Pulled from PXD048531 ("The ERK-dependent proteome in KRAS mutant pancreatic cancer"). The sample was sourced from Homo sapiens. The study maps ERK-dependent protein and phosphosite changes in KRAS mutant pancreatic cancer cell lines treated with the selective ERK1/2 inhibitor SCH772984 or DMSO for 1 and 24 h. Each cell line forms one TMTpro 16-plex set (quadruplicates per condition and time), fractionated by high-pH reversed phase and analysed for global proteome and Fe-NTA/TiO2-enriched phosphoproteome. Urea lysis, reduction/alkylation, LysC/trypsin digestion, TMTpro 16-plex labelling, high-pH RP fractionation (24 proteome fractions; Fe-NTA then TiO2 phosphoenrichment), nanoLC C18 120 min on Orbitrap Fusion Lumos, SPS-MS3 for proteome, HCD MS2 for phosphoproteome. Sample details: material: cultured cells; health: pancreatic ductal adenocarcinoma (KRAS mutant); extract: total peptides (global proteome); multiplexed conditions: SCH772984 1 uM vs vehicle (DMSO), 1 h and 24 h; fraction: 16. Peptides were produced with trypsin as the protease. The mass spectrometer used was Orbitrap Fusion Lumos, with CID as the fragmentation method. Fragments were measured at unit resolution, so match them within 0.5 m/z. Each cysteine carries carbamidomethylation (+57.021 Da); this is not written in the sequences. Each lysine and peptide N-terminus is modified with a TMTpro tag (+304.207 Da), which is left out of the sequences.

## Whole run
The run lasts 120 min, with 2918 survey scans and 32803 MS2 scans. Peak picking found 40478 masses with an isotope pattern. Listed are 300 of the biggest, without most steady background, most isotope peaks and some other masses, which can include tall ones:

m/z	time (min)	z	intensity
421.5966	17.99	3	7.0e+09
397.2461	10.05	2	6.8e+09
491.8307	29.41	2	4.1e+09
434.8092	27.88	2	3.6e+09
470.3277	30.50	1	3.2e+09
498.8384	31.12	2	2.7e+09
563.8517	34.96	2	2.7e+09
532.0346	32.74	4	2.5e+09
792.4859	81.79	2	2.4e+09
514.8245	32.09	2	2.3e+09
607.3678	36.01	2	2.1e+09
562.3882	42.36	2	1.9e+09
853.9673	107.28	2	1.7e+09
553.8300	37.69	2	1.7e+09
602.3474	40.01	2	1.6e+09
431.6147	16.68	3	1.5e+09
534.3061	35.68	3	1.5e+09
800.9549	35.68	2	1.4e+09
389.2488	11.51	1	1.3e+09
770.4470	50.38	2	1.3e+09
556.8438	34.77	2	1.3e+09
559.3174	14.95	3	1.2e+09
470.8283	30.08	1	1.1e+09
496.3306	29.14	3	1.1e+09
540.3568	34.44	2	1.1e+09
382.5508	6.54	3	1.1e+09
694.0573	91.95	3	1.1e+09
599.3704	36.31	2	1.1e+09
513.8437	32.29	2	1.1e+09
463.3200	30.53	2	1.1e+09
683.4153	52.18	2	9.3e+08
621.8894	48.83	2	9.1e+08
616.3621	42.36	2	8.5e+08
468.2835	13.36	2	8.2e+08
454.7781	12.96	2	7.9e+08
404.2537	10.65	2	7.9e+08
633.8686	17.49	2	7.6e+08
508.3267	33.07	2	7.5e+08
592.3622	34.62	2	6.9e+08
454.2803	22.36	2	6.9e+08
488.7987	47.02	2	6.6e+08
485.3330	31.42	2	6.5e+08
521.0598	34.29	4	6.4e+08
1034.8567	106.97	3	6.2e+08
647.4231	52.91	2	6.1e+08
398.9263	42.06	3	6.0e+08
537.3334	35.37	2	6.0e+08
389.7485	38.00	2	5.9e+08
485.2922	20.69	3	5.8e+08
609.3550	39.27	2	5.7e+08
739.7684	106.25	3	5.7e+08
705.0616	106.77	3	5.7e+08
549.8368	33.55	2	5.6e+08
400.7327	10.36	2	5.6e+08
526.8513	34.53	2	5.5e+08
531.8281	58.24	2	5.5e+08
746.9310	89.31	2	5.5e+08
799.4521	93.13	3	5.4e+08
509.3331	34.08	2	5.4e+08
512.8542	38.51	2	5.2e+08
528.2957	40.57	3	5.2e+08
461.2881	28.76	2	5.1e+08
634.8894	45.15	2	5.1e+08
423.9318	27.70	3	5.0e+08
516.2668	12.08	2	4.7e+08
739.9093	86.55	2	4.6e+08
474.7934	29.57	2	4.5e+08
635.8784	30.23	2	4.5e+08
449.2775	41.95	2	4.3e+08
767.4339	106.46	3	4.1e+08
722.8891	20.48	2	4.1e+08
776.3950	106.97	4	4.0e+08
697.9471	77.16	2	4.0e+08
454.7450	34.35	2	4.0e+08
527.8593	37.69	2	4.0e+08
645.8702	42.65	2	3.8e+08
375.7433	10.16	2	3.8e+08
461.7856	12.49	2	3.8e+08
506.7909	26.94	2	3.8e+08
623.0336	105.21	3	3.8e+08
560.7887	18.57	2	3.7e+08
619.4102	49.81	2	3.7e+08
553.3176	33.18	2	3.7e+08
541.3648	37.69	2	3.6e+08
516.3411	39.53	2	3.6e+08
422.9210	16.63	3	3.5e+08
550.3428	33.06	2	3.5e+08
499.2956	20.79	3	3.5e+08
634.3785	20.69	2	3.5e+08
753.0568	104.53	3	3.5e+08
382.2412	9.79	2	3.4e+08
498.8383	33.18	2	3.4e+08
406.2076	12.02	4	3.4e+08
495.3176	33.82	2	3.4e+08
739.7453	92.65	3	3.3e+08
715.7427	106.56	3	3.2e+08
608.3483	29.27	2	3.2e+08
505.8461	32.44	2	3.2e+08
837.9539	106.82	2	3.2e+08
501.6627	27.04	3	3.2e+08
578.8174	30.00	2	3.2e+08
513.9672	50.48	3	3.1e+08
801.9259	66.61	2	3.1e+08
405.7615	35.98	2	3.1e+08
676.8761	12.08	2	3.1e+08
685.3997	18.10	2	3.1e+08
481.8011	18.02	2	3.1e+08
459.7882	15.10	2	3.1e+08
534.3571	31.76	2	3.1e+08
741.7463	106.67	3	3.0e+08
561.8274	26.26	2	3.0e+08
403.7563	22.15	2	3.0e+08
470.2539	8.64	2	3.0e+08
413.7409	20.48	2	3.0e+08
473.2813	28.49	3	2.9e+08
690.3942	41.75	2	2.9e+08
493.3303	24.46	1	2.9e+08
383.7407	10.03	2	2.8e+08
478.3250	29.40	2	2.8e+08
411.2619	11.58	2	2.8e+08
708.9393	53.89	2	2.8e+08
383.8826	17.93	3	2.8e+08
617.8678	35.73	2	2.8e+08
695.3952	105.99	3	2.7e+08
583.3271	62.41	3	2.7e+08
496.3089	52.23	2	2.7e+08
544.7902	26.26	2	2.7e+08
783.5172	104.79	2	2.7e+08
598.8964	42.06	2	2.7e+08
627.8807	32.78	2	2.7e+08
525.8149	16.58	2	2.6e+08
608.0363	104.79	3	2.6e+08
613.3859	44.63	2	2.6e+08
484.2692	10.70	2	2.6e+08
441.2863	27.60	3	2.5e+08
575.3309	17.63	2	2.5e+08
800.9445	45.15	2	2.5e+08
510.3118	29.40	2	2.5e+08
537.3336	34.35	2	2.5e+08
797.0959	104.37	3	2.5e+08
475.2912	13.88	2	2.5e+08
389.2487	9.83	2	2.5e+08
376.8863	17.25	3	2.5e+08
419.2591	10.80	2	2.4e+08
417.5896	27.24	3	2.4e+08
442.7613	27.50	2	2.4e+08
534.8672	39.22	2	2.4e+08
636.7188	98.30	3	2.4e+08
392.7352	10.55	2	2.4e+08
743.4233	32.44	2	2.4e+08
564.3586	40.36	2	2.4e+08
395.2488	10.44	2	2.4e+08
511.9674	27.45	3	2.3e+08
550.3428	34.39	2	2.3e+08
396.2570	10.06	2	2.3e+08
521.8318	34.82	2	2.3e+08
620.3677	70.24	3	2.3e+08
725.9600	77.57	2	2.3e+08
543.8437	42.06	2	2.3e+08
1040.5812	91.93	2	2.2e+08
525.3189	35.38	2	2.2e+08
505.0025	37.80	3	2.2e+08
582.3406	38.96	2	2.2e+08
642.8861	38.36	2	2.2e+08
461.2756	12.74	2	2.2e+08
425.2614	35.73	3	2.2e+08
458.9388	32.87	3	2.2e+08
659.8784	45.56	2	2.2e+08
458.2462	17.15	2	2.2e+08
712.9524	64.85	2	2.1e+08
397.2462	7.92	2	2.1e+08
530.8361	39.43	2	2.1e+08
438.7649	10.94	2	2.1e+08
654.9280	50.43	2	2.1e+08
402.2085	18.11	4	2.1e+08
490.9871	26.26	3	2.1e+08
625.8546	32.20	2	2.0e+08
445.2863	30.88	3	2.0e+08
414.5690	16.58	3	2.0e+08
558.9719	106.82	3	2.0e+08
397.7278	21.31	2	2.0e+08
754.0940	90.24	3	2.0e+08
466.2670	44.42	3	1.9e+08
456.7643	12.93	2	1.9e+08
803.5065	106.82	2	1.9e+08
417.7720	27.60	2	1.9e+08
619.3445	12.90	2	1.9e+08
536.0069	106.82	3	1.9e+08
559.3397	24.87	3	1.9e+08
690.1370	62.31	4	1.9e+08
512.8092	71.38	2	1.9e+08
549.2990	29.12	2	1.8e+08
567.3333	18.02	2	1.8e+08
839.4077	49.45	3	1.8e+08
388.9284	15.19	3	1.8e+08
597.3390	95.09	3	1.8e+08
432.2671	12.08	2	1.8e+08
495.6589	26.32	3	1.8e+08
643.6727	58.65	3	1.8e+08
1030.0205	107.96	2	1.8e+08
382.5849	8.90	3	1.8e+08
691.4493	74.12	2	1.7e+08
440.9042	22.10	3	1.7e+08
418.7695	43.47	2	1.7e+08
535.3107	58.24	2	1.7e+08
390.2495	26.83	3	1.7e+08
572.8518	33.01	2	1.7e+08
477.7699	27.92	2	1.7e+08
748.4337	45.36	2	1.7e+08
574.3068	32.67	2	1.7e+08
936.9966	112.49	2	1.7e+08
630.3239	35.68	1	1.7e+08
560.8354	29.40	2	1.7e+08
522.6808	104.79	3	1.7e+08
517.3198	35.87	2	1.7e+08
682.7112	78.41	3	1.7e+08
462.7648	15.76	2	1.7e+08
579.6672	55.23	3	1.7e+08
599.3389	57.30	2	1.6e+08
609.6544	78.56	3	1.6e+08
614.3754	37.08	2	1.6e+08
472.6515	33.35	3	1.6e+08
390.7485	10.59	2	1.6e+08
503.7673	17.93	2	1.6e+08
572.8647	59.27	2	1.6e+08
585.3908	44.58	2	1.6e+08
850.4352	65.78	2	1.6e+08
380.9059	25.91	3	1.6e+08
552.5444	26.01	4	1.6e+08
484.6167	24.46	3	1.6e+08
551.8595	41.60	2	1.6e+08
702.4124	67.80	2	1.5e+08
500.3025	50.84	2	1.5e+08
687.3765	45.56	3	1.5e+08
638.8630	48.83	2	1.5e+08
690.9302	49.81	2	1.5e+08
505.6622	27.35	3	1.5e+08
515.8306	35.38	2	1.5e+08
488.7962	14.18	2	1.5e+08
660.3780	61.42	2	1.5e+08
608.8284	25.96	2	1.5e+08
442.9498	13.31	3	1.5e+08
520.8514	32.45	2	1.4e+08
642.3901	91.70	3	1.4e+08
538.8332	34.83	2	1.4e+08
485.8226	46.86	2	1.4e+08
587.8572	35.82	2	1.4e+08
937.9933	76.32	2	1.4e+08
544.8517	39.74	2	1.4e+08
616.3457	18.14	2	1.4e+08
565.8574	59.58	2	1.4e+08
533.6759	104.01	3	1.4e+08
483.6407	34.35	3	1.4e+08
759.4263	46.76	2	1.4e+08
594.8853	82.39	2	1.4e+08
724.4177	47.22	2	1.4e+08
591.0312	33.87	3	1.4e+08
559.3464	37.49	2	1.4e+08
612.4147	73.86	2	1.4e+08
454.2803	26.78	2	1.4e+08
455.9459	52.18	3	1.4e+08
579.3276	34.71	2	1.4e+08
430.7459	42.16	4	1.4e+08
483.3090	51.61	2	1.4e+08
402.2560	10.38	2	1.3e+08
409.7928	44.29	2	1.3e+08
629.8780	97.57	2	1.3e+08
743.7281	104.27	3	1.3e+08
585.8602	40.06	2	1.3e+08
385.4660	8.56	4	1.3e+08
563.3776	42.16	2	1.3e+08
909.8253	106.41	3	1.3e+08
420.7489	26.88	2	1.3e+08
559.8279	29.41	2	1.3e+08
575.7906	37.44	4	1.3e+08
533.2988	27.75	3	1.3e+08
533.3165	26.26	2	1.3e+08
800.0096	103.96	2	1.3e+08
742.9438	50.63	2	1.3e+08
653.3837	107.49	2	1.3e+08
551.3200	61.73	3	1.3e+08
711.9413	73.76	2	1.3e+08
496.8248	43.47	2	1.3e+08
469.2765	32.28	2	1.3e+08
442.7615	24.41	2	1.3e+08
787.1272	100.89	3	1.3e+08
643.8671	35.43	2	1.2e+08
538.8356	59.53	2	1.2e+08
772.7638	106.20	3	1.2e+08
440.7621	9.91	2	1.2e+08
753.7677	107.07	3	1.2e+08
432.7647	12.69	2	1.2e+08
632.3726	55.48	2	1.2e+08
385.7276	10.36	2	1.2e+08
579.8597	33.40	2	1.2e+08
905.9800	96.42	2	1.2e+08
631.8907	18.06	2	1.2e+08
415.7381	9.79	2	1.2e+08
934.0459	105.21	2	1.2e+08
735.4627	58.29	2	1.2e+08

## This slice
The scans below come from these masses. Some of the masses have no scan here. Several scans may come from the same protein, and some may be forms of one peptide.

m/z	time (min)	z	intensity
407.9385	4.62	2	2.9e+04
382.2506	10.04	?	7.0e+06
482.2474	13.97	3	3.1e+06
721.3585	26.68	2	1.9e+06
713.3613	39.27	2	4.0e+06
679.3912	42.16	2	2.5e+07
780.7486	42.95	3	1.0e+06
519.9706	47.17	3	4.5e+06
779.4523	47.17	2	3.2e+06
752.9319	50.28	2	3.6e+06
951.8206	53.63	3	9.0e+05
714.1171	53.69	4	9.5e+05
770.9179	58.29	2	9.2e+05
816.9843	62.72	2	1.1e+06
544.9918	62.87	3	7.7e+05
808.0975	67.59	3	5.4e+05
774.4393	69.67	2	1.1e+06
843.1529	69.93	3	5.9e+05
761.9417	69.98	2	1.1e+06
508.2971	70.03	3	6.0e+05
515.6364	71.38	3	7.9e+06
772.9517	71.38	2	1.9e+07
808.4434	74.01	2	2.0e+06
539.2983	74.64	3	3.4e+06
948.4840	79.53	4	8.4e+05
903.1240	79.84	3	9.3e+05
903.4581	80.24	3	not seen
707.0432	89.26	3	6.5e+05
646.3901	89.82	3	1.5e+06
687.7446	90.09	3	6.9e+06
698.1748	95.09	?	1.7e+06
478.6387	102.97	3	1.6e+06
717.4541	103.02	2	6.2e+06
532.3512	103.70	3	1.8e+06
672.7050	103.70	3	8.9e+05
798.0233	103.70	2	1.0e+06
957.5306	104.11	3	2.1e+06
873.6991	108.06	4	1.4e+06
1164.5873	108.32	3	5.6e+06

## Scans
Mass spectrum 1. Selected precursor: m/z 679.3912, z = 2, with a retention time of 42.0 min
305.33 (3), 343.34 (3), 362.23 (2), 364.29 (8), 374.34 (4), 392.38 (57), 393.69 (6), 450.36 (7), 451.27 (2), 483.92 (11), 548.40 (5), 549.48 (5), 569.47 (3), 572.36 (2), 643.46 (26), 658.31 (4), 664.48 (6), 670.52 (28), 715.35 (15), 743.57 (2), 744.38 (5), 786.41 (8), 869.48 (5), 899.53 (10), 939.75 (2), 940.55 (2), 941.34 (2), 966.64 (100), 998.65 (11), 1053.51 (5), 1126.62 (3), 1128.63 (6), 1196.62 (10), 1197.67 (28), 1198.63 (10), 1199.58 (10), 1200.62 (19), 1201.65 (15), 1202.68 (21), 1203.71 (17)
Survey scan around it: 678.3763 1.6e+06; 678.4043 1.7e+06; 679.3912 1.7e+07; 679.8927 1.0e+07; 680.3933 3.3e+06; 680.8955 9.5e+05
Ion assignments: 572.36 y5 | 643.46 y6 | 869.48 y8 | 966.64 y9 | 483.92 y9^2+ | 392.38 b1 | 715.35 b4 | 786.41 b5 | 899.53 b6 | 998.65 b7 | 1126.62 b8 | 343.34 y3-NH3 | 364.29 a1 | 670.52 precursor-H2O^2+
Proposed peptides:
- SPPEALVQGR: 99%
Protein: LIM domain and actin-binding protein 1 (LIMA1, Q9UHB6)

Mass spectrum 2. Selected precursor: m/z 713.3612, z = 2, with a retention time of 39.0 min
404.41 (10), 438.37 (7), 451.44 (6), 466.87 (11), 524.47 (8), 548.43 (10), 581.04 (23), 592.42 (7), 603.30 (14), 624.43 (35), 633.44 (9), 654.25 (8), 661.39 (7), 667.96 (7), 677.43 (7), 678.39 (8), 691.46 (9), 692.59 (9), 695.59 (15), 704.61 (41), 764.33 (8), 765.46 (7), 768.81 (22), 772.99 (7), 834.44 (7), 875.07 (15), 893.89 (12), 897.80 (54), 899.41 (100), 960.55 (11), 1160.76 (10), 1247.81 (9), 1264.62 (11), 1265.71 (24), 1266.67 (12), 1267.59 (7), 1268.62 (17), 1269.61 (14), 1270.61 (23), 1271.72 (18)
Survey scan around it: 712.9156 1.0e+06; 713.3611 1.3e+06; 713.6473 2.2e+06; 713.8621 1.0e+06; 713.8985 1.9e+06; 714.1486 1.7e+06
Ion assignments: 834.44 y8 | 592.42 b2 | 438.37 b5^2+ | 524.47 b7^2+ | 1160.76 b8 | 581.04 b8^2+ | 1247.81 b9 | 624.43 b9^2+ | 661.39 a3 | 704.61 precursor-H2O^2+
Proposed peptides:
- MRPGEATLSC: 95%
Protein: tRNA (guanine-N(7)-)-methyltransferase non-catalytic subunit WDR4 (WDR4, P57081)

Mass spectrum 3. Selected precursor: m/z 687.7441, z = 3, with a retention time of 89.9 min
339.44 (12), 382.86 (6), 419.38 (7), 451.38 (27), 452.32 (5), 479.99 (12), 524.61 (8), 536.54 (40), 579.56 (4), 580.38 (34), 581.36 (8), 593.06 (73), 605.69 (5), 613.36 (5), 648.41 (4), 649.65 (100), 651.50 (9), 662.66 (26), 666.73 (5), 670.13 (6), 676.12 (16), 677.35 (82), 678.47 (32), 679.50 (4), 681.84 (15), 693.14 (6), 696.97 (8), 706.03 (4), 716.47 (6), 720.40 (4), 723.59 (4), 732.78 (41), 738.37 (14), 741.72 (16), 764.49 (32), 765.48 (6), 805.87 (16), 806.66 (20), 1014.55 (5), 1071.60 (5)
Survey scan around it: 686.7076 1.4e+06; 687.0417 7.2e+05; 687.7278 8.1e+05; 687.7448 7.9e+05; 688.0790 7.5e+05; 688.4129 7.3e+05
Ion assignments: 451.38 y1 | 580.38 y2 | 677.35 y3 | 339.44 y3^2+ | 764.49 y4 | 382.86 y4^2+ | 419.38 b1 | 716.47 b4 | 479.99 b6^2+ | 1071.60 b7 | 536.54 b7^2+ | 593.06 b8^2+ | 649.65 b9^2+ | 693.14 b10^2+ | 741.72 b11^2+ | 805.87 b12^2+ | 732.78 b11-H2O^2+ | 681.84 precursor-H2O^3+ | 452.32 y1 isotope | 581.36 y2 isotope | 678.47 y3 isotope | 765.48 y4 isotope
Proposed peptides:
- NPSINQILLSPEK: 99%
Protein: Proteasome activator complex subunit 4 (PSME4, Q14997)

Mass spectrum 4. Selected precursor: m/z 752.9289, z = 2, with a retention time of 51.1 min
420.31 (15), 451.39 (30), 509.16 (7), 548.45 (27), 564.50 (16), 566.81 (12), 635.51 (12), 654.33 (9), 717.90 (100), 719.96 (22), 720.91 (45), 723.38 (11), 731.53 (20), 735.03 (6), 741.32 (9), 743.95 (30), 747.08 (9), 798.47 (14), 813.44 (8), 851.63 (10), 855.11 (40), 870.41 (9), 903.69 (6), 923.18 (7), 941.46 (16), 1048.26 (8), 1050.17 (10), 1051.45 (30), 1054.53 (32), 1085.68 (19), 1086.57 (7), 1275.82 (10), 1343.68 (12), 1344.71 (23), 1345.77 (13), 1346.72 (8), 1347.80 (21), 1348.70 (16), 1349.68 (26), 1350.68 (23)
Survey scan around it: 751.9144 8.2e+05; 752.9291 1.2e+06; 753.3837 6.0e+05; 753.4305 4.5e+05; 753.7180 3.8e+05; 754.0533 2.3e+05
Ion assignments: 451.39 y1 | 564.50 y2 | 635.51 y3 | 851.63 y5 | 1085.68 y7 | 420.31 b1 | 654.33 b3 | 741.32 b4 | 870.41 b5 | 941.46 b6 | 1054.53 b7 | 723.38 b4-H2O | 743.95 precursor-H2O^2+ | 1086.57 y7 isotope
Proposed peptides:
- DYASEAIK: 99%
Protein: Stress-70 protein, mitochondrial (HSPA9, P38646)

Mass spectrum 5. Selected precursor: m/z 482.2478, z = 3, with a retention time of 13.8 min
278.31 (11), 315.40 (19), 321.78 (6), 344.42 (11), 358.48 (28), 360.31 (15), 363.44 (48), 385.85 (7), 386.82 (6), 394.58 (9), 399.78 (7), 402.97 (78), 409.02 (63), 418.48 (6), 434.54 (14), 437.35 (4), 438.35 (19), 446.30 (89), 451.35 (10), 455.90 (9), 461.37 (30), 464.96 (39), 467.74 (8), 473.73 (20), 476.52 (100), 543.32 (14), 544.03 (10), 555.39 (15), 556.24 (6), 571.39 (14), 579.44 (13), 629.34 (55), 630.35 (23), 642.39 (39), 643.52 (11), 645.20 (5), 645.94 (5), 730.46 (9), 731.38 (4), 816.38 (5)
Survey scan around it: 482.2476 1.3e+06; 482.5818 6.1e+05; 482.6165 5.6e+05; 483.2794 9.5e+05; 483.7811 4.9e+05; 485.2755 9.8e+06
Ion assignments: 360.31 y3 | 629.34 y6 | 315.40 y6^2+ | 730.46 y7 | 418.48 b1 | 555.39 b2 | 278.31 b2^2+ | 358.48 b3^2+ | 816.38 b4 | 409.02 b4^2+ | 543.32 b7^2+ | 476.52 precursor-H2O^3+ | 556.24 b2 isotope | 630.35 y6 isotope | 731.38 y7 isotope
Proposed peptides:
- LHCTPGDGQR: 99%
Protein: 2',5'-phosphodiesterase 12 (PDE12, Q6L8Q7)

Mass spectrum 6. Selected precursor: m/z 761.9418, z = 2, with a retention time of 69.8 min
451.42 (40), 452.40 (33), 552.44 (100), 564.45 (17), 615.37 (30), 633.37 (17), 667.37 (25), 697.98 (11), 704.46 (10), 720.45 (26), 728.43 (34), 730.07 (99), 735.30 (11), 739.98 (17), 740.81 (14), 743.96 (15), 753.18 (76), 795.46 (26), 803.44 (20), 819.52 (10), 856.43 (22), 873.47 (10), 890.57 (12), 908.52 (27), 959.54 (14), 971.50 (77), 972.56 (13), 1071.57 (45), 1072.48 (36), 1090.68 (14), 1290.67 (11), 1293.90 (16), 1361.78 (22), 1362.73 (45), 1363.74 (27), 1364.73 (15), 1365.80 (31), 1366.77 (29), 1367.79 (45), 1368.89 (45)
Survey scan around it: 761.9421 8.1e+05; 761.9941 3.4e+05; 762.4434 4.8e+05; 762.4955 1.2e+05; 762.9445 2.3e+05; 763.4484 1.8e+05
Ion assignments: 451.42 y1 | 552.44 y2 | 667.37 y3 | 795.46 y4 | 908.52 y5 | 1071.57 y6 | 615.37 b2 | 728.43 b3 | 856.43 b4 | 971.50 b5 | 890.57 y5-H2O | 753.18 precursor-H2O^2+ | 972.56 b5 isotope
Proposed peptides:
- FYLQDTK: 99%
Protein: Sarcolemmal membrane-associated protein (SLMAP, Q14BN4)

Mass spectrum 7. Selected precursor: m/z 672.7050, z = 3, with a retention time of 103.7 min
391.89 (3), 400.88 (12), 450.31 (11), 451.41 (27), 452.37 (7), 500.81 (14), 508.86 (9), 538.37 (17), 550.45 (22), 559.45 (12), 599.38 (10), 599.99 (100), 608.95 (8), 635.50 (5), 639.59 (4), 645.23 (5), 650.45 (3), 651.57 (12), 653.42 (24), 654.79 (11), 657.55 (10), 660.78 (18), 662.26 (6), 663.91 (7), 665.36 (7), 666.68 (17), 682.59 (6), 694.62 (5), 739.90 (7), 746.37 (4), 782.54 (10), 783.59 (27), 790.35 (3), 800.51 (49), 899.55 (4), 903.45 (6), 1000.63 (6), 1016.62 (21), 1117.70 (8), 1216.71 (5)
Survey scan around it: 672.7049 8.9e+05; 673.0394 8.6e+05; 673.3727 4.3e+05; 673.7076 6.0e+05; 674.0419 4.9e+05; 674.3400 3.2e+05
Ion assignments: 451.41 y1 | 538.37 y2 | 653.42 y3 | 800.51 y4 | 400.88 y4^2+ | 899.55 y5 | 450.31 y5^2+ | 1000.63 y6 | 500.81 y6^2+ | 790.35 b4 | 903.45 b5 | 1016.62 b6 | 508.86 b6^2+ | 1117.70 b7 | 559.45 b7^2+ | 1216.71 b8 | 608.95 b8^2+ | 682.59 b9^2+ | 739.90 b10^2+ | 783.59 b11^2+ | 635.50 y3-H2O | 782.54 y4-H2O | 550.45 b7-H2O^2+ | 599.99 b8-H2O^2+ | 666.68 precursor-H2O^3+ | 452.37 y1 isotope
Proposed peptides:
- PLCDLLTVM(ox)DSK: 99%
Protein: Importin subunit alpha-7 (KPNA6, O60684) (or a close relative)

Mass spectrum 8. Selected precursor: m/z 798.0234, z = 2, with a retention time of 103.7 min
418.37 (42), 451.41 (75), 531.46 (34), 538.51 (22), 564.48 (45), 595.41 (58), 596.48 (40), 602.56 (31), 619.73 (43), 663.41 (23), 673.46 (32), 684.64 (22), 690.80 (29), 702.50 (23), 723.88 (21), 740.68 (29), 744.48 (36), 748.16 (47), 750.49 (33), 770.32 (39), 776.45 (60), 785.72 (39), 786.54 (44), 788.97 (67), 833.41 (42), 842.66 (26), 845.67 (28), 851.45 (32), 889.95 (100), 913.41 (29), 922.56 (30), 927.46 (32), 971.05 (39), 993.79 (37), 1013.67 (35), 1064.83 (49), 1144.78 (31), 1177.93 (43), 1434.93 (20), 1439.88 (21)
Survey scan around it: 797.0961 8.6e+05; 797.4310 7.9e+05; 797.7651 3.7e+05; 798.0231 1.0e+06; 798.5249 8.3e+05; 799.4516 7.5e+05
Ion assignments: 451.41 y1 | 564.48 y2 | 663.41 y3 | 750.49 y4 | 851.45 y5 | 922.56 y6 | 993.79 y7 | 1064.83 y8 | 1177.93 y9 | 418.37 b1 | 531.46 b2 | 602.56 b3 | 673.46 b4 | 744.48 b5 | 845.67 b6 | 1144.78 b9 | 1013.67 b8-H2O | 788.97 precursor-H2O^2+
Proposed peptides:
- LIAAATSVLK: 99%
Protein: Cyclin-C (CCNC, P24863)

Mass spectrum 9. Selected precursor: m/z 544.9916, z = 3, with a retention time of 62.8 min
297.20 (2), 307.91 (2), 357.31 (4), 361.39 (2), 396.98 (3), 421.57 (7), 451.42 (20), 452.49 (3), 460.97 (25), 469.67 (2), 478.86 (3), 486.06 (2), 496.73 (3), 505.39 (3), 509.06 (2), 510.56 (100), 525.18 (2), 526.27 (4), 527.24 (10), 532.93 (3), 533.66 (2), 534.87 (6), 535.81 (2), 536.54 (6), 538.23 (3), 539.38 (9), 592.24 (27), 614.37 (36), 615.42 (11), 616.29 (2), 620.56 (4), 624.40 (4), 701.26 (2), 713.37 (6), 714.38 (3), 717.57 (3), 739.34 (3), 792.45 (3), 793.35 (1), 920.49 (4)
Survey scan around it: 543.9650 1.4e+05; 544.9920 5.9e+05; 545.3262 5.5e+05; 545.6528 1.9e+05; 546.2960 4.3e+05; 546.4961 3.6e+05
Ion assignments: 451.42 y1 | 614.37 y2 | 713.37 y3 | 357.31 y3^2+ | 505.39 y6^2+ | 624.40 b3 | 361.39 b4^2+ | 792.45 b5 | 920.49 b6 | 460.97 b6^2+ | 510.56 b7^2+ | 592.24 b8^2+ | 539.38 precursor-H2O^3+ | 452.49 y1 isotope | 714.38 y3 isotope | 793.35 b5 isotope
Proposed peptides:
- VGYPAQVYK: 99%
Protein: Signal-induced proliferation-associated 1-like protein 3 (SIPA1L3, O60292)

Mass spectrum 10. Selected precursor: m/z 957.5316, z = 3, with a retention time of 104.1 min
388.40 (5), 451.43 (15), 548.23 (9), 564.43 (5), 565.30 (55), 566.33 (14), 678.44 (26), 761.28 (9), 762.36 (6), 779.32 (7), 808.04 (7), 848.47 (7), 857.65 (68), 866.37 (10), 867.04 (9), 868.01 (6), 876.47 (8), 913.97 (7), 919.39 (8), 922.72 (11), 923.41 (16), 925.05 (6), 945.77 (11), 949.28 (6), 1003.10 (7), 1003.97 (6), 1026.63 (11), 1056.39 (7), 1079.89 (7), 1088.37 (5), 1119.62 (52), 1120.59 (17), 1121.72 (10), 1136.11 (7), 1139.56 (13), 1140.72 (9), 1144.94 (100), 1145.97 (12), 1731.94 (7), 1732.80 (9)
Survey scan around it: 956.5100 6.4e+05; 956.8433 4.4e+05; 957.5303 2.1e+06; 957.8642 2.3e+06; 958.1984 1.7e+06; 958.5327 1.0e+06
Ion assignments: 451.43 y1 | 565.30 y2 | 678.44 y3 | 779.32 y4 | 1026.63 y6 | 1139.56 y7 | 876.47 y13^2+ | 761.28 b4 | 919.39 b6 | 1119.62 b8 | 1731.94 b14 | 923.41 b15^2+ | 548.23 y2-NH3 | 808.04 b13-H2O^2+ | 857.65 b14-H2O^2+ | 913.97 b15-H2O^2+ | 1144.94 b19-H2O^2+ | 866.37 y5 or b14^2+ | 566.33 y2 isotope | 1120.59 b8 isotope | 1140.72 y7 isotope | 1732.80 b14 isotope
Proposed peptides:
- NQTLSASLPLDSTVICSTINK: 99%
Protein: Probable JmjC domain-containing histone demethylation protein 2C (JMJD1C, Q15652)

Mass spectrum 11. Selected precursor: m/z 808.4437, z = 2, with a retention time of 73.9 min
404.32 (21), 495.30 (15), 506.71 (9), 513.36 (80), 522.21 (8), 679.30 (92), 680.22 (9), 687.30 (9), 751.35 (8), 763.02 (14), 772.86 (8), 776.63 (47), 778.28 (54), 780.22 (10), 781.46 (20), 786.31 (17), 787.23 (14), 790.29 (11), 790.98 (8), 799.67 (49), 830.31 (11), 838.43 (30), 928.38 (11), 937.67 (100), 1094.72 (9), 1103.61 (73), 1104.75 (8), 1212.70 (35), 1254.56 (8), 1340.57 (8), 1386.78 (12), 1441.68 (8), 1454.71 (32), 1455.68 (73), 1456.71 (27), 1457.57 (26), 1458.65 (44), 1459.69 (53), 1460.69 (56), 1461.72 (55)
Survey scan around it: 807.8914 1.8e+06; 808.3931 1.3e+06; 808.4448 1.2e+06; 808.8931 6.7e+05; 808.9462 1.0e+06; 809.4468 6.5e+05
Ion assignments: 513.36 y4 | 838.43 y7 | 937.67 y8 | 1212.70 y10 | 404.32 b1 | 679.30 b3 | 778.28 b4 | 1103.61 b7 | 1441.68 b10 | 495.30 y4-H2O | 799.67 precursor-H2O^2+ | 680.22 b3 isotope | 1104.75 b7 isotope
Proposed peptides:
- VCDVPLDQLPR: 99%
Protein: Bisphosphoglycerate mutase (BPGM, P07738)

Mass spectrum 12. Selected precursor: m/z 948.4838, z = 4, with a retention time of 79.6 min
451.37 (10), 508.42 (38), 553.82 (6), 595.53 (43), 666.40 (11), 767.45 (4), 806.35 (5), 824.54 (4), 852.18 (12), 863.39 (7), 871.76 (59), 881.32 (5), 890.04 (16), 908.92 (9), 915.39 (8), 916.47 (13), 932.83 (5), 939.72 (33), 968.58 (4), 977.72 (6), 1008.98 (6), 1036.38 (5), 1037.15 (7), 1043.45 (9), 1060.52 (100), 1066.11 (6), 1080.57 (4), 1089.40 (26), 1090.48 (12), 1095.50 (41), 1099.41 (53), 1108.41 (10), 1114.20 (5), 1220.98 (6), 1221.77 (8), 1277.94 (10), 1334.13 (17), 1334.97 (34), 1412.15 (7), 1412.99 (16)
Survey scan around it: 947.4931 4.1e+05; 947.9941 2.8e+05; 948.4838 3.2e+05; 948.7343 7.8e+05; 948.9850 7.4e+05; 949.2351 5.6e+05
Ion assignments: 451.37 y1 | 508.42 y2 | 595.53 y3 | 666.40 y4 | 767.45 y5 | 824.54 y6 | 968.58 y8 | 871.76 b13^2+ | 1099.41 b18^2+ | 1220.98 b20^2+ | 1277.94 b21^2+ | 1412.15 b24^2+ | 863.39 y7-H2O | 1080.57 y20-H2O^2+ | 1089.40 y20^2+ or b8-NH3 | 1334.13 b22^2+ or y24-H2O^2+
Proposed peptides:
- AGDSEQTLQNHQQPN(deam)GGEPFLIGVSGGTASGK: 60%
- AGDSEQTLQN(deam)HQQPNGGEPFLIGVSGGTASGK: 20%
- AGDSEQTLQNHQQ(deam)PNGGEPFLIGVSGGTASGK: 5%
- something unlisted: 15%
Protein: Uridine-cytidine kinase 2 (UCK2, Q9BZX2)

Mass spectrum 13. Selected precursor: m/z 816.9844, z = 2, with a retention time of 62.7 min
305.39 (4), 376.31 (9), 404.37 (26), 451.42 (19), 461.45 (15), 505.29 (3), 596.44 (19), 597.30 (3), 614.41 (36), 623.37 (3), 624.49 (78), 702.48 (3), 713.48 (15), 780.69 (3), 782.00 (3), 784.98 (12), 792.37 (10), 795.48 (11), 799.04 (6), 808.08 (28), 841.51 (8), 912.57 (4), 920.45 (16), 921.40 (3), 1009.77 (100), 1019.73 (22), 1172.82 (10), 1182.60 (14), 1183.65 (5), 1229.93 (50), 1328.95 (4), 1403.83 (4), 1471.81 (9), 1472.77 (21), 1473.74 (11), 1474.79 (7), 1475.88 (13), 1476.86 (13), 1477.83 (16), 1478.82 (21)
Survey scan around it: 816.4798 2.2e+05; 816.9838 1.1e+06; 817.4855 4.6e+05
Same neutral mass as scan 9, in a different charge state and at about the same time. Shared peaks include scan 9's b3, b5, b6, y1, y2, y3 and y6^2+.
Ion assignments: 451.42 y1 | 614.41 y2 | 713.48 y3 | 841.51 y4 | 912.57 y5 | 1009.77 y6 | 505.29 y6^2+ | 1172.82 y7 | 1229.93 y8 | 404.37 b1 | 461.45 b2 | 624.49 b3 | 792.37 b5 | 920.45 b6 | 1019.73 b7 | 1182.60 b8 | 376.31 a1 | 596.44 a3 or y2-H2O | 808.08 precursor-H2O^2+ | 921.40 b6 isotope | 1183.65 b8 isotope
Proposed peptides:
- VGYPAQVYK: 99%
Protein: Signal-induced proliferation-associated 1-like protein 3 (SIPA1L3, O60292)

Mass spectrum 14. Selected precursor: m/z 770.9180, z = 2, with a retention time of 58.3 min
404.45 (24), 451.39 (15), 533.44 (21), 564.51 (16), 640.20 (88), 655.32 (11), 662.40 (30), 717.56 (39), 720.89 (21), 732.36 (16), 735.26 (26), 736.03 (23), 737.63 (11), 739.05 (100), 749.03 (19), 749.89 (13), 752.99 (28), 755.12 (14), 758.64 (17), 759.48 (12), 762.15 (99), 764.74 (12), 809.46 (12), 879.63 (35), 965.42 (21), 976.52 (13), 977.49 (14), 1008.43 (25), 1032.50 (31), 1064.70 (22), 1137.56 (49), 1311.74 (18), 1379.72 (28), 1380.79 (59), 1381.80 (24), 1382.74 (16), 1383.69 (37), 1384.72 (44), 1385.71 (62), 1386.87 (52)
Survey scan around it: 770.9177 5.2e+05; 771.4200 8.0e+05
Ion assignments: 732.36 y7 | 879.63 y8 | 1008.43 y9 | 1137.56 y10 | 404.45 b1 | 533.44 b2 | 662.40 b3 | 809.46 b4 | 965.42 b6 | 1064.70 b7 | 762.15 precursor-H2O^2+
Proposed peptides:
- VEEFGVVSNTR: 99%
Protein: Cyclin-C (CCNC, P24863)

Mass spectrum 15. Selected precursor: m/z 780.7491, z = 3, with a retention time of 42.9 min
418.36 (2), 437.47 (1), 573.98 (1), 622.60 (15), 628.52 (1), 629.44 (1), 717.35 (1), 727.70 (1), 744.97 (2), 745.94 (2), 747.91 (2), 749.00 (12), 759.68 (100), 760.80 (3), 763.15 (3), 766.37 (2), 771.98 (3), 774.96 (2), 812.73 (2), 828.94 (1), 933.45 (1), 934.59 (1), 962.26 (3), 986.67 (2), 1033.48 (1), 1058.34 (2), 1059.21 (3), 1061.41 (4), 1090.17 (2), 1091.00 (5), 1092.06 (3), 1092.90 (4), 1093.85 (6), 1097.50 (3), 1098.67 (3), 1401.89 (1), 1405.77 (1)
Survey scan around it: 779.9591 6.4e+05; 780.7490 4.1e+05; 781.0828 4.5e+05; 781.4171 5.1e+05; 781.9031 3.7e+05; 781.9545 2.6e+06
Ion assignments: 1097.50 y11 | 812.73 y16^2+ | 962.26 y19^2+ | 622.60 b9^2+
Proposed peptides:
- IVAERPGTN(deam)STGPAPM(ox)APPR: 55%
- something unlisted: 45%
Protein: Transcription intermediary factor 1-beta (TRIM28, Q13263), if the peptide is right

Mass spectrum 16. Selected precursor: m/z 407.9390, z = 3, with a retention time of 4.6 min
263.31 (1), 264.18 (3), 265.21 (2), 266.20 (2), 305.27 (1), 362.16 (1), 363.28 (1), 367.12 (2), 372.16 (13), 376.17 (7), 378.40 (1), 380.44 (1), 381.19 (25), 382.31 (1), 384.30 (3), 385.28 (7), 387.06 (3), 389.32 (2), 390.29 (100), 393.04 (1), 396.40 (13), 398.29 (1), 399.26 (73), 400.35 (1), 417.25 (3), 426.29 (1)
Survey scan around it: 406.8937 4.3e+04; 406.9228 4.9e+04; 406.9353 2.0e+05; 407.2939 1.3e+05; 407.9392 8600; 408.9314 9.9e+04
Ion assignments: none
Proposed peptides: no confident match

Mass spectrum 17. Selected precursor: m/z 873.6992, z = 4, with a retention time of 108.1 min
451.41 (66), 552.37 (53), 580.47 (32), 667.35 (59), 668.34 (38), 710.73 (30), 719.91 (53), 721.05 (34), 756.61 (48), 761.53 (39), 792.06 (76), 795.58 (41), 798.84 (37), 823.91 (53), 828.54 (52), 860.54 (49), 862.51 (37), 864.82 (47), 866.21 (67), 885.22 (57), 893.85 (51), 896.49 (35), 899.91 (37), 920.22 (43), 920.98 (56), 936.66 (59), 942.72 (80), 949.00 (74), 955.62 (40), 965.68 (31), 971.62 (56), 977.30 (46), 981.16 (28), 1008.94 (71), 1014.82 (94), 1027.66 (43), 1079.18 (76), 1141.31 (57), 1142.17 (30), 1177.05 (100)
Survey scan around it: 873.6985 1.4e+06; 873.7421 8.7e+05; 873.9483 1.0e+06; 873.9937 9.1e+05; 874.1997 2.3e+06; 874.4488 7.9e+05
Ion assignments: 451.41 y1 | 552.37 y2 | 862.51 y14^2+ | 955.62 y15^2+ | 977.30 b14^2+ | 1027.66 b15^2+ | 1141.31 b17^2+ | 1177.05 b18^2+ | 981.16 b24^3+
Proposed peptides:
- NENCTLQFEAAWALTNIASGTSQQTK: 60%
- something unlisted: 40%
Protein: Importin subunit alpha-7 (KPNA6, O60684), if the peptide is right

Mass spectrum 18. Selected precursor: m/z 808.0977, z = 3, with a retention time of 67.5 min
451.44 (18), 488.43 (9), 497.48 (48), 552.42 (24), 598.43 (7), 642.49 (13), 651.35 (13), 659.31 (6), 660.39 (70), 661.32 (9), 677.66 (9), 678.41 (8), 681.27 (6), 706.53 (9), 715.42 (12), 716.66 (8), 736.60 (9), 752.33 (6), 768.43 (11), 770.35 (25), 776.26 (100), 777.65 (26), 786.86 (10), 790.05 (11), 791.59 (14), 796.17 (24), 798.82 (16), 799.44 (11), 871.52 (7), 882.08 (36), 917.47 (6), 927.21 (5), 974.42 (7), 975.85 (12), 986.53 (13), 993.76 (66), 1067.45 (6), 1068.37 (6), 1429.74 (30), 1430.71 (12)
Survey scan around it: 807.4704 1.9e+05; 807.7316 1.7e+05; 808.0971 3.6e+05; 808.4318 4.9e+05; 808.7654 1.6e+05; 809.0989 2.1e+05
Ion assignments: 451.44 y1 | 552.42 y2 | 768.43 y4 | 993.76 y6 | 497.48 y6^2+ | 882.08 y13^2+ | 660.39 b3 | 917.47 b5 | 974.42 b6 | 651.35 b9^2+ | 1429.74 b10 | 715.42 b10^2+ | 871.52 b13^2+ | 706.53 b10-H2O^2+ | 927.21 b14-H2O^2+ | 642.49 b3-H2O or b9-H2O^2+ | 661.32 b3 isotope | 1430.71 b10 isotope
Proposed peptides:
- ELLPCGPETQPQSETK: 99%
Protein: Putative Polycomb group protein ASXL2 (ASXL2, Q76L83)

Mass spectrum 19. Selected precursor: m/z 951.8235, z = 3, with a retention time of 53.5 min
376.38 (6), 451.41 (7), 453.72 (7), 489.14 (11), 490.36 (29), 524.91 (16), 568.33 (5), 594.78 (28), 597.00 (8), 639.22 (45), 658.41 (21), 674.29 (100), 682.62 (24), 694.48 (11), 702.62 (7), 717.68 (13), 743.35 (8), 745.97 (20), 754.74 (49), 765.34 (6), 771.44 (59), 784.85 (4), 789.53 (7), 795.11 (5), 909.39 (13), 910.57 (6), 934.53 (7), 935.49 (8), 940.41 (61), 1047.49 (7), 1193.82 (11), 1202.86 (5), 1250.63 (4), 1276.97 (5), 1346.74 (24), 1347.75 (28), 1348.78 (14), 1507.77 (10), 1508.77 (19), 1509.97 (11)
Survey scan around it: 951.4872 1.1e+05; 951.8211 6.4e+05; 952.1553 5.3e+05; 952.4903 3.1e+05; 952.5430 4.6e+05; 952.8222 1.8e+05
Ion assignments: 451.41 y1 | 694.48 y4 | 765.34 y5 | 909.39 y7 | 597.00 y10^2+ | 1346.74 y12 | 674.29 y12^2+ | 717.68 y13^2+ | 745.97 y14^2+ | 789.53 y15^2+ | 489.14 b9^2+ | 1047.49 b10 | 639.22 b13^2+ | 682.62 b14^2+ | 1507.77 b16 | 754.74 b16^2+ | 658.41 b5-H2O | 910.57 y7 isotope
Proposed peptides:
- SAAAASAAAASAASGSPGPGEGSAGGEK: 90%
Protein: Transcription intermediary factor 1-beta (TRIM28, Q13263)

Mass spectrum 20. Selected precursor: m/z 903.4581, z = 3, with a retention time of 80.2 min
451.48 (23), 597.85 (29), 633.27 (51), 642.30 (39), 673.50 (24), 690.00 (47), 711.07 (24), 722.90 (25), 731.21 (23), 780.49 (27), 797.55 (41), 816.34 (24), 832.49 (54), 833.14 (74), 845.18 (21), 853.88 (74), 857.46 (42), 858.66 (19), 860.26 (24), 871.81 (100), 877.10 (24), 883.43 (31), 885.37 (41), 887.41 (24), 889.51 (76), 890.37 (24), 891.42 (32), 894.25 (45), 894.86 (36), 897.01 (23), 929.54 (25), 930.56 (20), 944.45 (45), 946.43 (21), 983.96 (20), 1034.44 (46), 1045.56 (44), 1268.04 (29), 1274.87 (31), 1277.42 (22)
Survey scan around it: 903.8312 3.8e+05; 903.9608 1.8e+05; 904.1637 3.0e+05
Ion assignments: 946.43 y17^2+ | 816.34 b5 | 929.54 b6 | 633.27 b9^2+ | 711.07 b11^2+ | 877.10 b14^2+
Proposed peptides:
- LQAAQLPHTGVFGQSFSCPSDR isolated at M+1: 30%
- something unlisted: 70%
Protein: Macrosialin (CD68, P34810), if the peptide is right

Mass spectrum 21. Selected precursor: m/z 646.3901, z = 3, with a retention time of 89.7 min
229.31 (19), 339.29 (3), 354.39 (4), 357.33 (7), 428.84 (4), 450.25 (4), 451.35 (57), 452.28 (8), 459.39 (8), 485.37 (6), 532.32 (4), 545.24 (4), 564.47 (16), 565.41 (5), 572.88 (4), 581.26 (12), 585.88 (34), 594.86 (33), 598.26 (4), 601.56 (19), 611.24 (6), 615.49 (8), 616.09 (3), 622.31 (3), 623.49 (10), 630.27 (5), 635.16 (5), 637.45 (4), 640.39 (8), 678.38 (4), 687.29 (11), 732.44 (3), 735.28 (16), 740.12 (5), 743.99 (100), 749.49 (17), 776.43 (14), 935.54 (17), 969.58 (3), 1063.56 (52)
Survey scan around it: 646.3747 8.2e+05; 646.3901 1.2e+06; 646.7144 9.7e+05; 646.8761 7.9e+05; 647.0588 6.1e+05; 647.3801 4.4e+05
Ion assignments: 451.35 y1 | 564.47 y2 | 749.49 y4 | 581.26 y8^2+ | 776.43 b5 | 545.24 b8^2+ | 594.86 b9^2+ | 623.49 b10^2+ | 687.29 b11^2+ | 743.99 b12^2+ | 732.44 y4-NH3 | 585.88 b9-H2O^2+ | 678.38 b11-H2O^2+ | 735.28 b12-H2O^2+ | 640.39 precursor-H2O^3+ | 452.28 y1 isotope | 565.41 y2 isotope
Proposed peptides:
- LSASLPDTVGQLK: 99%
Protein: Ubiquitin domain-containing protein 1 (UBTD1, Q9HAC8)

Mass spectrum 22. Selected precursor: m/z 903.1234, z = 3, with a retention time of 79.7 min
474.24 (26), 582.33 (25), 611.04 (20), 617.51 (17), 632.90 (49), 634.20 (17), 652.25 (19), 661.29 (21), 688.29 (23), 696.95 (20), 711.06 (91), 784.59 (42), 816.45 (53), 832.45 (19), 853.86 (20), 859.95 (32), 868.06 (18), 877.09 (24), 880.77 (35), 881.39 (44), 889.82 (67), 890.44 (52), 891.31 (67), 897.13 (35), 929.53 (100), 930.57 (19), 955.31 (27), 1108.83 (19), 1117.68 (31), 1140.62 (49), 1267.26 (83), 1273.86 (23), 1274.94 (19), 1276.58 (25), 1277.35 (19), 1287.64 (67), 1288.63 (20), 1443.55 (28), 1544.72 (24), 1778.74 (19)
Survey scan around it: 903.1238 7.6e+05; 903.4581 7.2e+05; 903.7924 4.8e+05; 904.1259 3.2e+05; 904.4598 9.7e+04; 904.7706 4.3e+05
Ion assignments: 474.24 y4 | 634.20 y5 | 955.31 y8 | 1140.62 y10 | 1287.64 y11 | 1443.55 y13 | 1544.72 y14 | 1778.74 y16 | 889.82 y16^2+ | 688.29 b4 | 816.45 b5 | 929.53 b6 | 582.33 b8^2+ | 632.90 b9^2+ | 661.29 b10^2+ | 711.06 b11^2+ | 784.59 b12^2+ | 877.09 b14^2+ | 1117.68 b18^2+ | 1267.26 b21^2+ | 832.45 y15-H2O^2+ | 868.06 b14-H2O^2+ | 1108.83 b18-H2O^2+ or b18-NH3^2+ | 897.13 precursor-H2O^3+ | 930.57 b6 isotope | 1288.63 y11 isotope
Proposed peptides:
- LQAAQLPHTGVFGQSFSCPSDR: 99%
Protein: Macrosialin (CD68, P34810)

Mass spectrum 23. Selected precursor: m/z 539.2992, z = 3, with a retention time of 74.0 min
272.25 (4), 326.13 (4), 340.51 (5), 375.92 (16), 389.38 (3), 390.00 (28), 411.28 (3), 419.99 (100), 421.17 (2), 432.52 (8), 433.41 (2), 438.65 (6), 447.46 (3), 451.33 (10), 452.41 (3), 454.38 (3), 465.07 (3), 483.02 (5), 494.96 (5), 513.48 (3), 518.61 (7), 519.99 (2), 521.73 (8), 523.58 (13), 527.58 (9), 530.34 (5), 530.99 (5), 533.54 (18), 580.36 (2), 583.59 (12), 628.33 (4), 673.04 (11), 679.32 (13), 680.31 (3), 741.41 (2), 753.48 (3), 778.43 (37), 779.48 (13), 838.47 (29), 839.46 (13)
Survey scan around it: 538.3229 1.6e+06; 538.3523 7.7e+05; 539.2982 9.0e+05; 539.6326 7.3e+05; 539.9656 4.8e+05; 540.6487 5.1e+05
The same neutral mass as scan 11, at another charge and at about the same time. Shared peaks include scan 11's b3, b4, y4 and y7.
Ion assignments: 272.25 y2 | 513.48 y4 | 628.33 y5 | 741.41 y6 | 838.47 y7 | 419.99 y7^2+ | 679.32 b3 | 778.43 b4 | 390.00 b4^2+ | 494.96 b6^2+ | 673.04 b9^2+ | 533.54 precursor-H2O^3+ | 680.31 b3 isotope | 779.48 b4 isotope | 839.46 y7 isotope
Proposed peptides:
- VCDVPLDQLPR: 98%
Protein: Bisphosphoglycerate mutase (BPGM, P07738)

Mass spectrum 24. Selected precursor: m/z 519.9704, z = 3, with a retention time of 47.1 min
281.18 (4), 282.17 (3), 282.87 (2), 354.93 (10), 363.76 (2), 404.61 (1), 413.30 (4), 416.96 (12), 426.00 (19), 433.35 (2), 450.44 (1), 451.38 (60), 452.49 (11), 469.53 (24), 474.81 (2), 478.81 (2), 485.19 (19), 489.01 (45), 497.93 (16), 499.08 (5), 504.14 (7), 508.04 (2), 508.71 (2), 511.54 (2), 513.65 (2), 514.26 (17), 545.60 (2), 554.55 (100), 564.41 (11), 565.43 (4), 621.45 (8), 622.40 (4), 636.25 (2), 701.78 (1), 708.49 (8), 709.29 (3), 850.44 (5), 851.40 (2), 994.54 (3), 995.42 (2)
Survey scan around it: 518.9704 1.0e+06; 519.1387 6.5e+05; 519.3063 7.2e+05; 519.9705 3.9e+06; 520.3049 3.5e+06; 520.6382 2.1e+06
Ion assignments: 451.38 y1 | 564.41 y2 | 621.45 y3 | 708.49 y4 | 354.93 y4^2+ | 850.44 b5 | 426.00 b5^2+ | 469.53 b6^2+ | 994.54 b7 | 497.93 b7^2+ | 554.55 b8^2+ | 416.96 b5-H2O^2+ | 489.01 b7-H2O^2+ | 514.26 precursor-H2O^3+ | 452.49 y1 isotope | 565.43 y2 isotope | 851.40 b5 isotope | 995.42 b7 isotope
Proposed peptides:
- SEETVSGLK: 99%
Protein: Cleavage and polyadenylation specificity factor subunit 1 (CPSF1, Q10570)

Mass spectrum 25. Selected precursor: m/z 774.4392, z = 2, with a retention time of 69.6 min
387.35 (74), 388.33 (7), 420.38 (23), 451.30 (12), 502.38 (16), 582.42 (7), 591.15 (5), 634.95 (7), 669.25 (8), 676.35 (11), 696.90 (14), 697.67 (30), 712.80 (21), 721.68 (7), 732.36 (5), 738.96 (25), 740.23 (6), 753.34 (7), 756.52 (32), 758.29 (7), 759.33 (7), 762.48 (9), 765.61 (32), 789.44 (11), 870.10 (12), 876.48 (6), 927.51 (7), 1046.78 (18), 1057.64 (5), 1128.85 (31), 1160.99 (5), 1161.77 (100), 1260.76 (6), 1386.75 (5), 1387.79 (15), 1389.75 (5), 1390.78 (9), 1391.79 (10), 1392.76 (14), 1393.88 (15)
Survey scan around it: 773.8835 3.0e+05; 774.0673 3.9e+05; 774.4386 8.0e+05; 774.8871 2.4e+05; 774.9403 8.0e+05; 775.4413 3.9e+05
Ion assignments: 387.35 y3 | 502.38 y4 | 1057.64 y10 | 1128.85 y11 | 420.38 b1 | 676.35 b4 | 789.44 b5 | 876.48 b6 | 1046.78 b8 | 1161.77 b9 | 1260.76 b10 | 765.61 precursor-H2O^2+ | 388.33 y3 isotope
Proposed peptides:
- DAGQISGLN(deam)VLR: 98%
Protein: Stress-70 protein, mitochondrial (HSPA9, P38646)

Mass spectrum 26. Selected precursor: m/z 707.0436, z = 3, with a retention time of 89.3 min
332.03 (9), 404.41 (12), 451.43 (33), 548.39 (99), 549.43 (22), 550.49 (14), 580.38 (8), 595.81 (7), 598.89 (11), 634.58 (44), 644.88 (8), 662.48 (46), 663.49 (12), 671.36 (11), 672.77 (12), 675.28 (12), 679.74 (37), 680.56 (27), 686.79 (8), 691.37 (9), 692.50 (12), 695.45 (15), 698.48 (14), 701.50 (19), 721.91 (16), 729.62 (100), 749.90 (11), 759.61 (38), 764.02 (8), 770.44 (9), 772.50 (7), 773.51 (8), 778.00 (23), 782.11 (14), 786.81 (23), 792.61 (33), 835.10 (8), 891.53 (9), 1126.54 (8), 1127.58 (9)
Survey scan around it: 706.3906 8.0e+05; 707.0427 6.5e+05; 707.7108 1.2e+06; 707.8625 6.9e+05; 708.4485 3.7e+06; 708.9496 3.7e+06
Ion assignments: 451.43 y1 | 548.39 y2 | 662.48 y3 | 332.03 y3^2+ | 404.41 b1 | 691.37 b3 | 1127.58 b7 | 679.74 b9^2+ | 729.62 b10^2+ | 786.81 b11^2+ | 835.10 b12^2+ | 701.50 precursor-H2O^3+ | 549.43 y2 isotope
Proposed peptides:
- VTWDSSFCAVNPK: 99%
Protein: Coronin-6 (CORO6, Q6QEF8)

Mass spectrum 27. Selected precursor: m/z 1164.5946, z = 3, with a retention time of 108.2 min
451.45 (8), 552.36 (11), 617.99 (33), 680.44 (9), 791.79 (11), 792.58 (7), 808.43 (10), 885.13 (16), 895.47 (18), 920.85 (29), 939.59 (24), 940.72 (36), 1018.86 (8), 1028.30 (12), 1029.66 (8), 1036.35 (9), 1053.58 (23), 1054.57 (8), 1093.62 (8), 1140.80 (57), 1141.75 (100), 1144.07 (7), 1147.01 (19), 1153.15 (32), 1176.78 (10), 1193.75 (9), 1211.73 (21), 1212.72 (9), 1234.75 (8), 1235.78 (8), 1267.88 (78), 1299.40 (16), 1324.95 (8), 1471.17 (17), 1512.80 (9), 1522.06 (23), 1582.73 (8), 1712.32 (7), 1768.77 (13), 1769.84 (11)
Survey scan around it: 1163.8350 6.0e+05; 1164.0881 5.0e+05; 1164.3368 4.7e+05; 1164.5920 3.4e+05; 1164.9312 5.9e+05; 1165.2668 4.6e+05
Ion assignments: 451.45 y1 | 552.36 y2 | 680.44 y3 | 808.43 y4 | 895.47 y5 | 1053.58 y7 | 1036.35 b6 | 1582.73 b11 | 1768.77 b12 | 885.13 b12^2+ | 920.85 b13^2+ | 1176.78 b18^2+ | 1299.40 b21^2+ | 1471.17 b24^2+ | 1140.80 b17^2+ or y8 | 1054.57 y7 isotope | 1769.84 b12 isotope
Proposed peptides:
- NENCTLQFEAAWALTNIASGTSQQTK: 90%
Protein: Importin subunit alpha-7 (KPNA6, O60684)

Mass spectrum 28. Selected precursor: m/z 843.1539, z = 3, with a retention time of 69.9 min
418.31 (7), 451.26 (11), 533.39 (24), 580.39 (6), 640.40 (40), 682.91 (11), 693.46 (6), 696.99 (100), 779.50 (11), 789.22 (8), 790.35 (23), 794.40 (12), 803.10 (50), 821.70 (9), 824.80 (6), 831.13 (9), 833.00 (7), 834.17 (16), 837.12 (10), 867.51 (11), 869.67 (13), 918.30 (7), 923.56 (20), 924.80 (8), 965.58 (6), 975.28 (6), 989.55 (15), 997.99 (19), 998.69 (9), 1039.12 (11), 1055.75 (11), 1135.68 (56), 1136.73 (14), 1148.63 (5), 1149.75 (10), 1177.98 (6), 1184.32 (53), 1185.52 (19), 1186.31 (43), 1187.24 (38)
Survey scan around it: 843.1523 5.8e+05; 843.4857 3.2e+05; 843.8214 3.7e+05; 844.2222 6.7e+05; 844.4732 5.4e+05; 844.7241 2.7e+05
Ion assignments: 451.26 y1 | 580.39 y2 | 693.46 y3 | 794.40 y4 | 923.56 y5 | 1135.68 y7 | 869.67 y10^2+ | 997.99 y12^2+ | 1055.75 y13^2+ | 418.31 b1 | 533.39 b2 | 790.35 b4 | 640.40 b6^2+ | 696.99 b7^2+ | 803.10 b9^2+ | 867.51 b10^2+ | 918.30 b11^2+ | 1039.12 b13^2+ | 965.58 b12-H2O^2+ | 837.12 precursor-H2O^3+ | 1136.73 y7 isotope
Proposed peptides:
- IDQEGKIPDETLEK: 99%
Protein: Complex I assembly factor ACAD9, mitochondrial (ACAD9, Q9H845)

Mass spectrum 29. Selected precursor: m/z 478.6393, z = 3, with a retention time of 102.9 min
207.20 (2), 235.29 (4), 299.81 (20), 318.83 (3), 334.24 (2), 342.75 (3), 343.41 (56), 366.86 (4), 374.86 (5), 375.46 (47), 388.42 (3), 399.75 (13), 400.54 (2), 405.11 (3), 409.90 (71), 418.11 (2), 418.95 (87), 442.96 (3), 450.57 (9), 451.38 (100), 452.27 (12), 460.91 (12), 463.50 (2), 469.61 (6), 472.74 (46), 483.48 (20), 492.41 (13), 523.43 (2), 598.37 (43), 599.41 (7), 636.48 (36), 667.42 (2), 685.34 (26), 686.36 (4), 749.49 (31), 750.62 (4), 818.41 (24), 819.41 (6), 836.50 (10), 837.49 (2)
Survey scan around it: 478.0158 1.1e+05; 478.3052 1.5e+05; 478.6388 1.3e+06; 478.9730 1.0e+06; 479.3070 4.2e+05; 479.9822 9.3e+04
Ion assignments: 451.38 y1 | 598.37 y2 | 299.81 y2^2+ | 685.34 y3 | 343.41 y3^2+ | 399.75 y4^2+ | 523.43 b2 | 636.48 b3 | 749.49 b4 | 375.46 b4^2+ | 836.50 b5 | 418.95 b5^2+ | 492.41 b6^2+ | 667.42 y3-H2O | 818.41 b5-H2O | 409.90 b5-H2O^2+ | 483.48 b6-H2O^2+ | 472.74 precursor-H2O^3+ | 452.27 y1 isotope | 599.41 y2 isotope | 686.36 y3 isotope | 750.62 b4 isotope | 819.41 b5-H2O isotope | 837.49 b5 isotope
Proposed peptides:
- AFIISFK: 98%
Protein: Phosphopantothenate--cysteine ligase (PPCS, Q9HAB8)

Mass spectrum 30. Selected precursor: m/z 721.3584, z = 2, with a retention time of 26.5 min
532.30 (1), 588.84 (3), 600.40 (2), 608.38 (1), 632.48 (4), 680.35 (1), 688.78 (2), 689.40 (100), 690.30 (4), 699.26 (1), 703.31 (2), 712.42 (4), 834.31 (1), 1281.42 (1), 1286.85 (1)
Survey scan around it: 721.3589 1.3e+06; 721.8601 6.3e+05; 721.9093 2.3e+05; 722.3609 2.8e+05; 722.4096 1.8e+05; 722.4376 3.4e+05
Relative to scan 2, the neutral mass is about 15.99 Da heavier. Shifted by that mass, divided by the ion's charge: scan 2's b2 to 608.38, b8^2+ to 588.84, b9^2+ to 632.48.
Ion assignments: 608.38 b2 | 588.84 b8^2+ | 632.48 b9^2+ | 712.42 precursor-H2O^2+
Proposed peptides:
- M(ox)RPGEATLSC: 90%
Protein: tRNA (guanine-N(7)-)-methyltransferase non-catalytic subunit WDR4 (WDR4, P57081)

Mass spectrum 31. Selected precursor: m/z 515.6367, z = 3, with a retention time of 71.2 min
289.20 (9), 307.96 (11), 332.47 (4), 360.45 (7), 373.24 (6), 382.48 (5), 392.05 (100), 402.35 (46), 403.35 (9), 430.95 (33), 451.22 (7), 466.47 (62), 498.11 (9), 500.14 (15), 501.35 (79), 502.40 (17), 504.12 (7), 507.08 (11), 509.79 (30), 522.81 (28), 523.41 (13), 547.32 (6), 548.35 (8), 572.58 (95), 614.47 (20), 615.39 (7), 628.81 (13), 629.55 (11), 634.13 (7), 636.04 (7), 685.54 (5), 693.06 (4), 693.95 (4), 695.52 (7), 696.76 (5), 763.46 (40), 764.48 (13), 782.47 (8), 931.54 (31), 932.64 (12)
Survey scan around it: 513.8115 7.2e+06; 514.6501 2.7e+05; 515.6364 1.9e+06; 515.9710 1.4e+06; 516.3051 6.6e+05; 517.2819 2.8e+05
Ion assignments: 289.20 y2 | 402.35 y3 | 501.35 y4 | 614.47 y5 | 307.96 y5^2+ | 685.54 y6 | 782.47 y7 | 392.05 y7^2+ | 500.14 y9^2+ | 547.32 b2 | 763.46 b4 | 430.95 b5^2+ | 931.54 b6 | 466.47 b6^2+ | 522.81 b7^2+ | 572.58 b8^2+ | 628.81 b9^2+ | 509.79 precursor-H2O^3+ | 403.35 y3 isotope | 502.40 y4 isotope | 615.39 y5 isotope | 764.48 b4 isotope | 932.64 b6 isotope
Proposed peptides:
- LETDPAIVINR: 99%
Protein: Phosphopantothenate--cysteine ligase (PPCS, Q9HAB8)

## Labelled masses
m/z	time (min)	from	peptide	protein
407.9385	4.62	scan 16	unknown	-
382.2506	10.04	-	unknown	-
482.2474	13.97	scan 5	LHCTPGDGQR	PDE12
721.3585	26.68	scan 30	M(ox)RPGEATLSC	WDR4
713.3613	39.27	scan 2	MRPGEATLSC	WDR4
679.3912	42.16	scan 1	SPPEALVQGR	LIMA1
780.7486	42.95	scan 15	IVAERPGTN(deam)STGPAPM(ox)APPR (uncertain)	TRIM28, if the peptide is right
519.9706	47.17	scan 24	SEETVSGLK	CPSF1
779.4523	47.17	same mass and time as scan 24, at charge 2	SEETVSGLK	CPSF1
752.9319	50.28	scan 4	DYASEAIK	HSPA9
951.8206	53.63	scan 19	SAAAASAAAASAASGSPGPGEGSAGGEK	TRIM28
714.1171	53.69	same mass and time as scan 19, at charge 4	SAAAASAAAASAASGSPGPGEGSAGGEK	TRIM28
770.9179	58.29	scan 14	VEEFGVVSNTR	CCNC
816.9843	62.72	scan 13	VGYPAQVYK	SIPA1L3
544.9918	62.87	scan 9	VGYPAQVYK	SIPA1L3
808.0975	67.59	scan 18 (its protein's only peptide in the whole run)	ELLPCGPETQPQSETK	ASXL2 (rests on one peptide)
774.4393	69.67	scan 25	DAGQISGLN(deam)VLR	HSPA9
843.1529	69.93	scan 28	IDQEGKIPDETLEK	ACAD9
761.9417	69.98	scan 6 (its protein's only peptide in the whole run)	FYLQDTK	SLMAP (rests on one peptide)
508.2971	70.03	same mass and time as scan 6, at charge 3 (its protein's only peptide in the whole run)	FYLQDTK	SLMAP (rests on one peptide)
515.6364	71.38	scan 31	LETDPAIVINR	PPCS
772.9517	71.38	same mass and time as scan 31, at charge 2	LETDPAIVINR	PPCS
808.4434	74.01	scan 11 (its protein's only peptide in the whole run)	VCDVPLDQLPR	BPGM (rests on one peptide)
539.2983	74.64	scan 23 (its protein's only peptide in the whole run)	VCDVPLDQLPR	BPGM (rests on one peptide)
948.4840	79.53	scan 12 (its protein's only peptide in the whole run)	AGDSEQTLQNHQQPN(deam)GGEPFLIGVSGGTASGK (site uncertain)	UCK2 (rests on one peptide)
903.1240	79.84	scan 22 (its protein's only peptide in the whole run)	LQAAQLPHTGVFGQSFSCPSDR	CD68 (rests on one peptide)
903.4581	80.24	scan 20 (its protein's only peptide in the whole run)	LQAAQLPHTGVFGQSFSCPSDR isolated at M+1 (only a guess)	CD68, if the peptide is right (rests on one peptide)
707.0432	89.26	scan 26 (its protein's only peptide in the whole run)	VTWDSSFCAVNPK	CORO6 (rests on one peptide)
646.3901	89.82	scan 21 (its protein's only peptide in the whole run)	LSASLPDTVGQLK	UBTD1 (rests on one peptide)
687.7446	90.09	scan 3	NPSINQILLSPEK	PSME4
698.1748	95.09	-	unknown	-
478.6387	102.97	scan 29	AFIISFK	PPCS
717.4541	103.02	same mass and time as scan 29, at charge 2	AFIISFK	PPCS
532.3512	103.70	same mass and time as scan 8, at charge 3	LIAAATSVLK	CCNC
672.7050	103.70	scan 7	PLCDLLTVM(ox)DSK	KPNA6 (or a close relative)
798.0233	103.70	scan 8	LIAAATSVLK	CCNC
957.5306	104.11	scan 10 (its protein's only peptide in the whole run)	NQTLSASLPLDSTVICSTINK	JMJD1C (rests on one peptide)
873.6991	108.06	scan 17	NENCTLQFEAAWALTNIASGTSQQTK (uncertain)	KPNA6, if the peptide is right
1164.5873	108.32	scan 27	NENCTLQFEAAWALTNIASGTSQQTK	KPNA6

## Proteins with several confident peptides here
- Scans 4 and 25: 2 peptides of Stress-70 protein, mitochondrial (HSPA9, P38646). These scans cover residues 45-52 and 207-218 of its 679 residues.
- Scans 7 and 27: 2 peptides of Importin subunit alpha-7 (KPNA6, O60684). These scans cover residues 136-161 and 425-436 of its 536 residues. 1 of the peptides could also come from a close relative. Scan 17 may belong here too.
- Scans 8 and 14: 2 peptides of Cyclin-C (CCNC, P24863). These scans cover residues 97-117 of its 283 residues.
- Scans 29 and 31: 2 peptides of Phosphopantothenate--cysteine ligase (PPCS, Q9HAB8). These scans cover residues 225-242 of its 311 residues.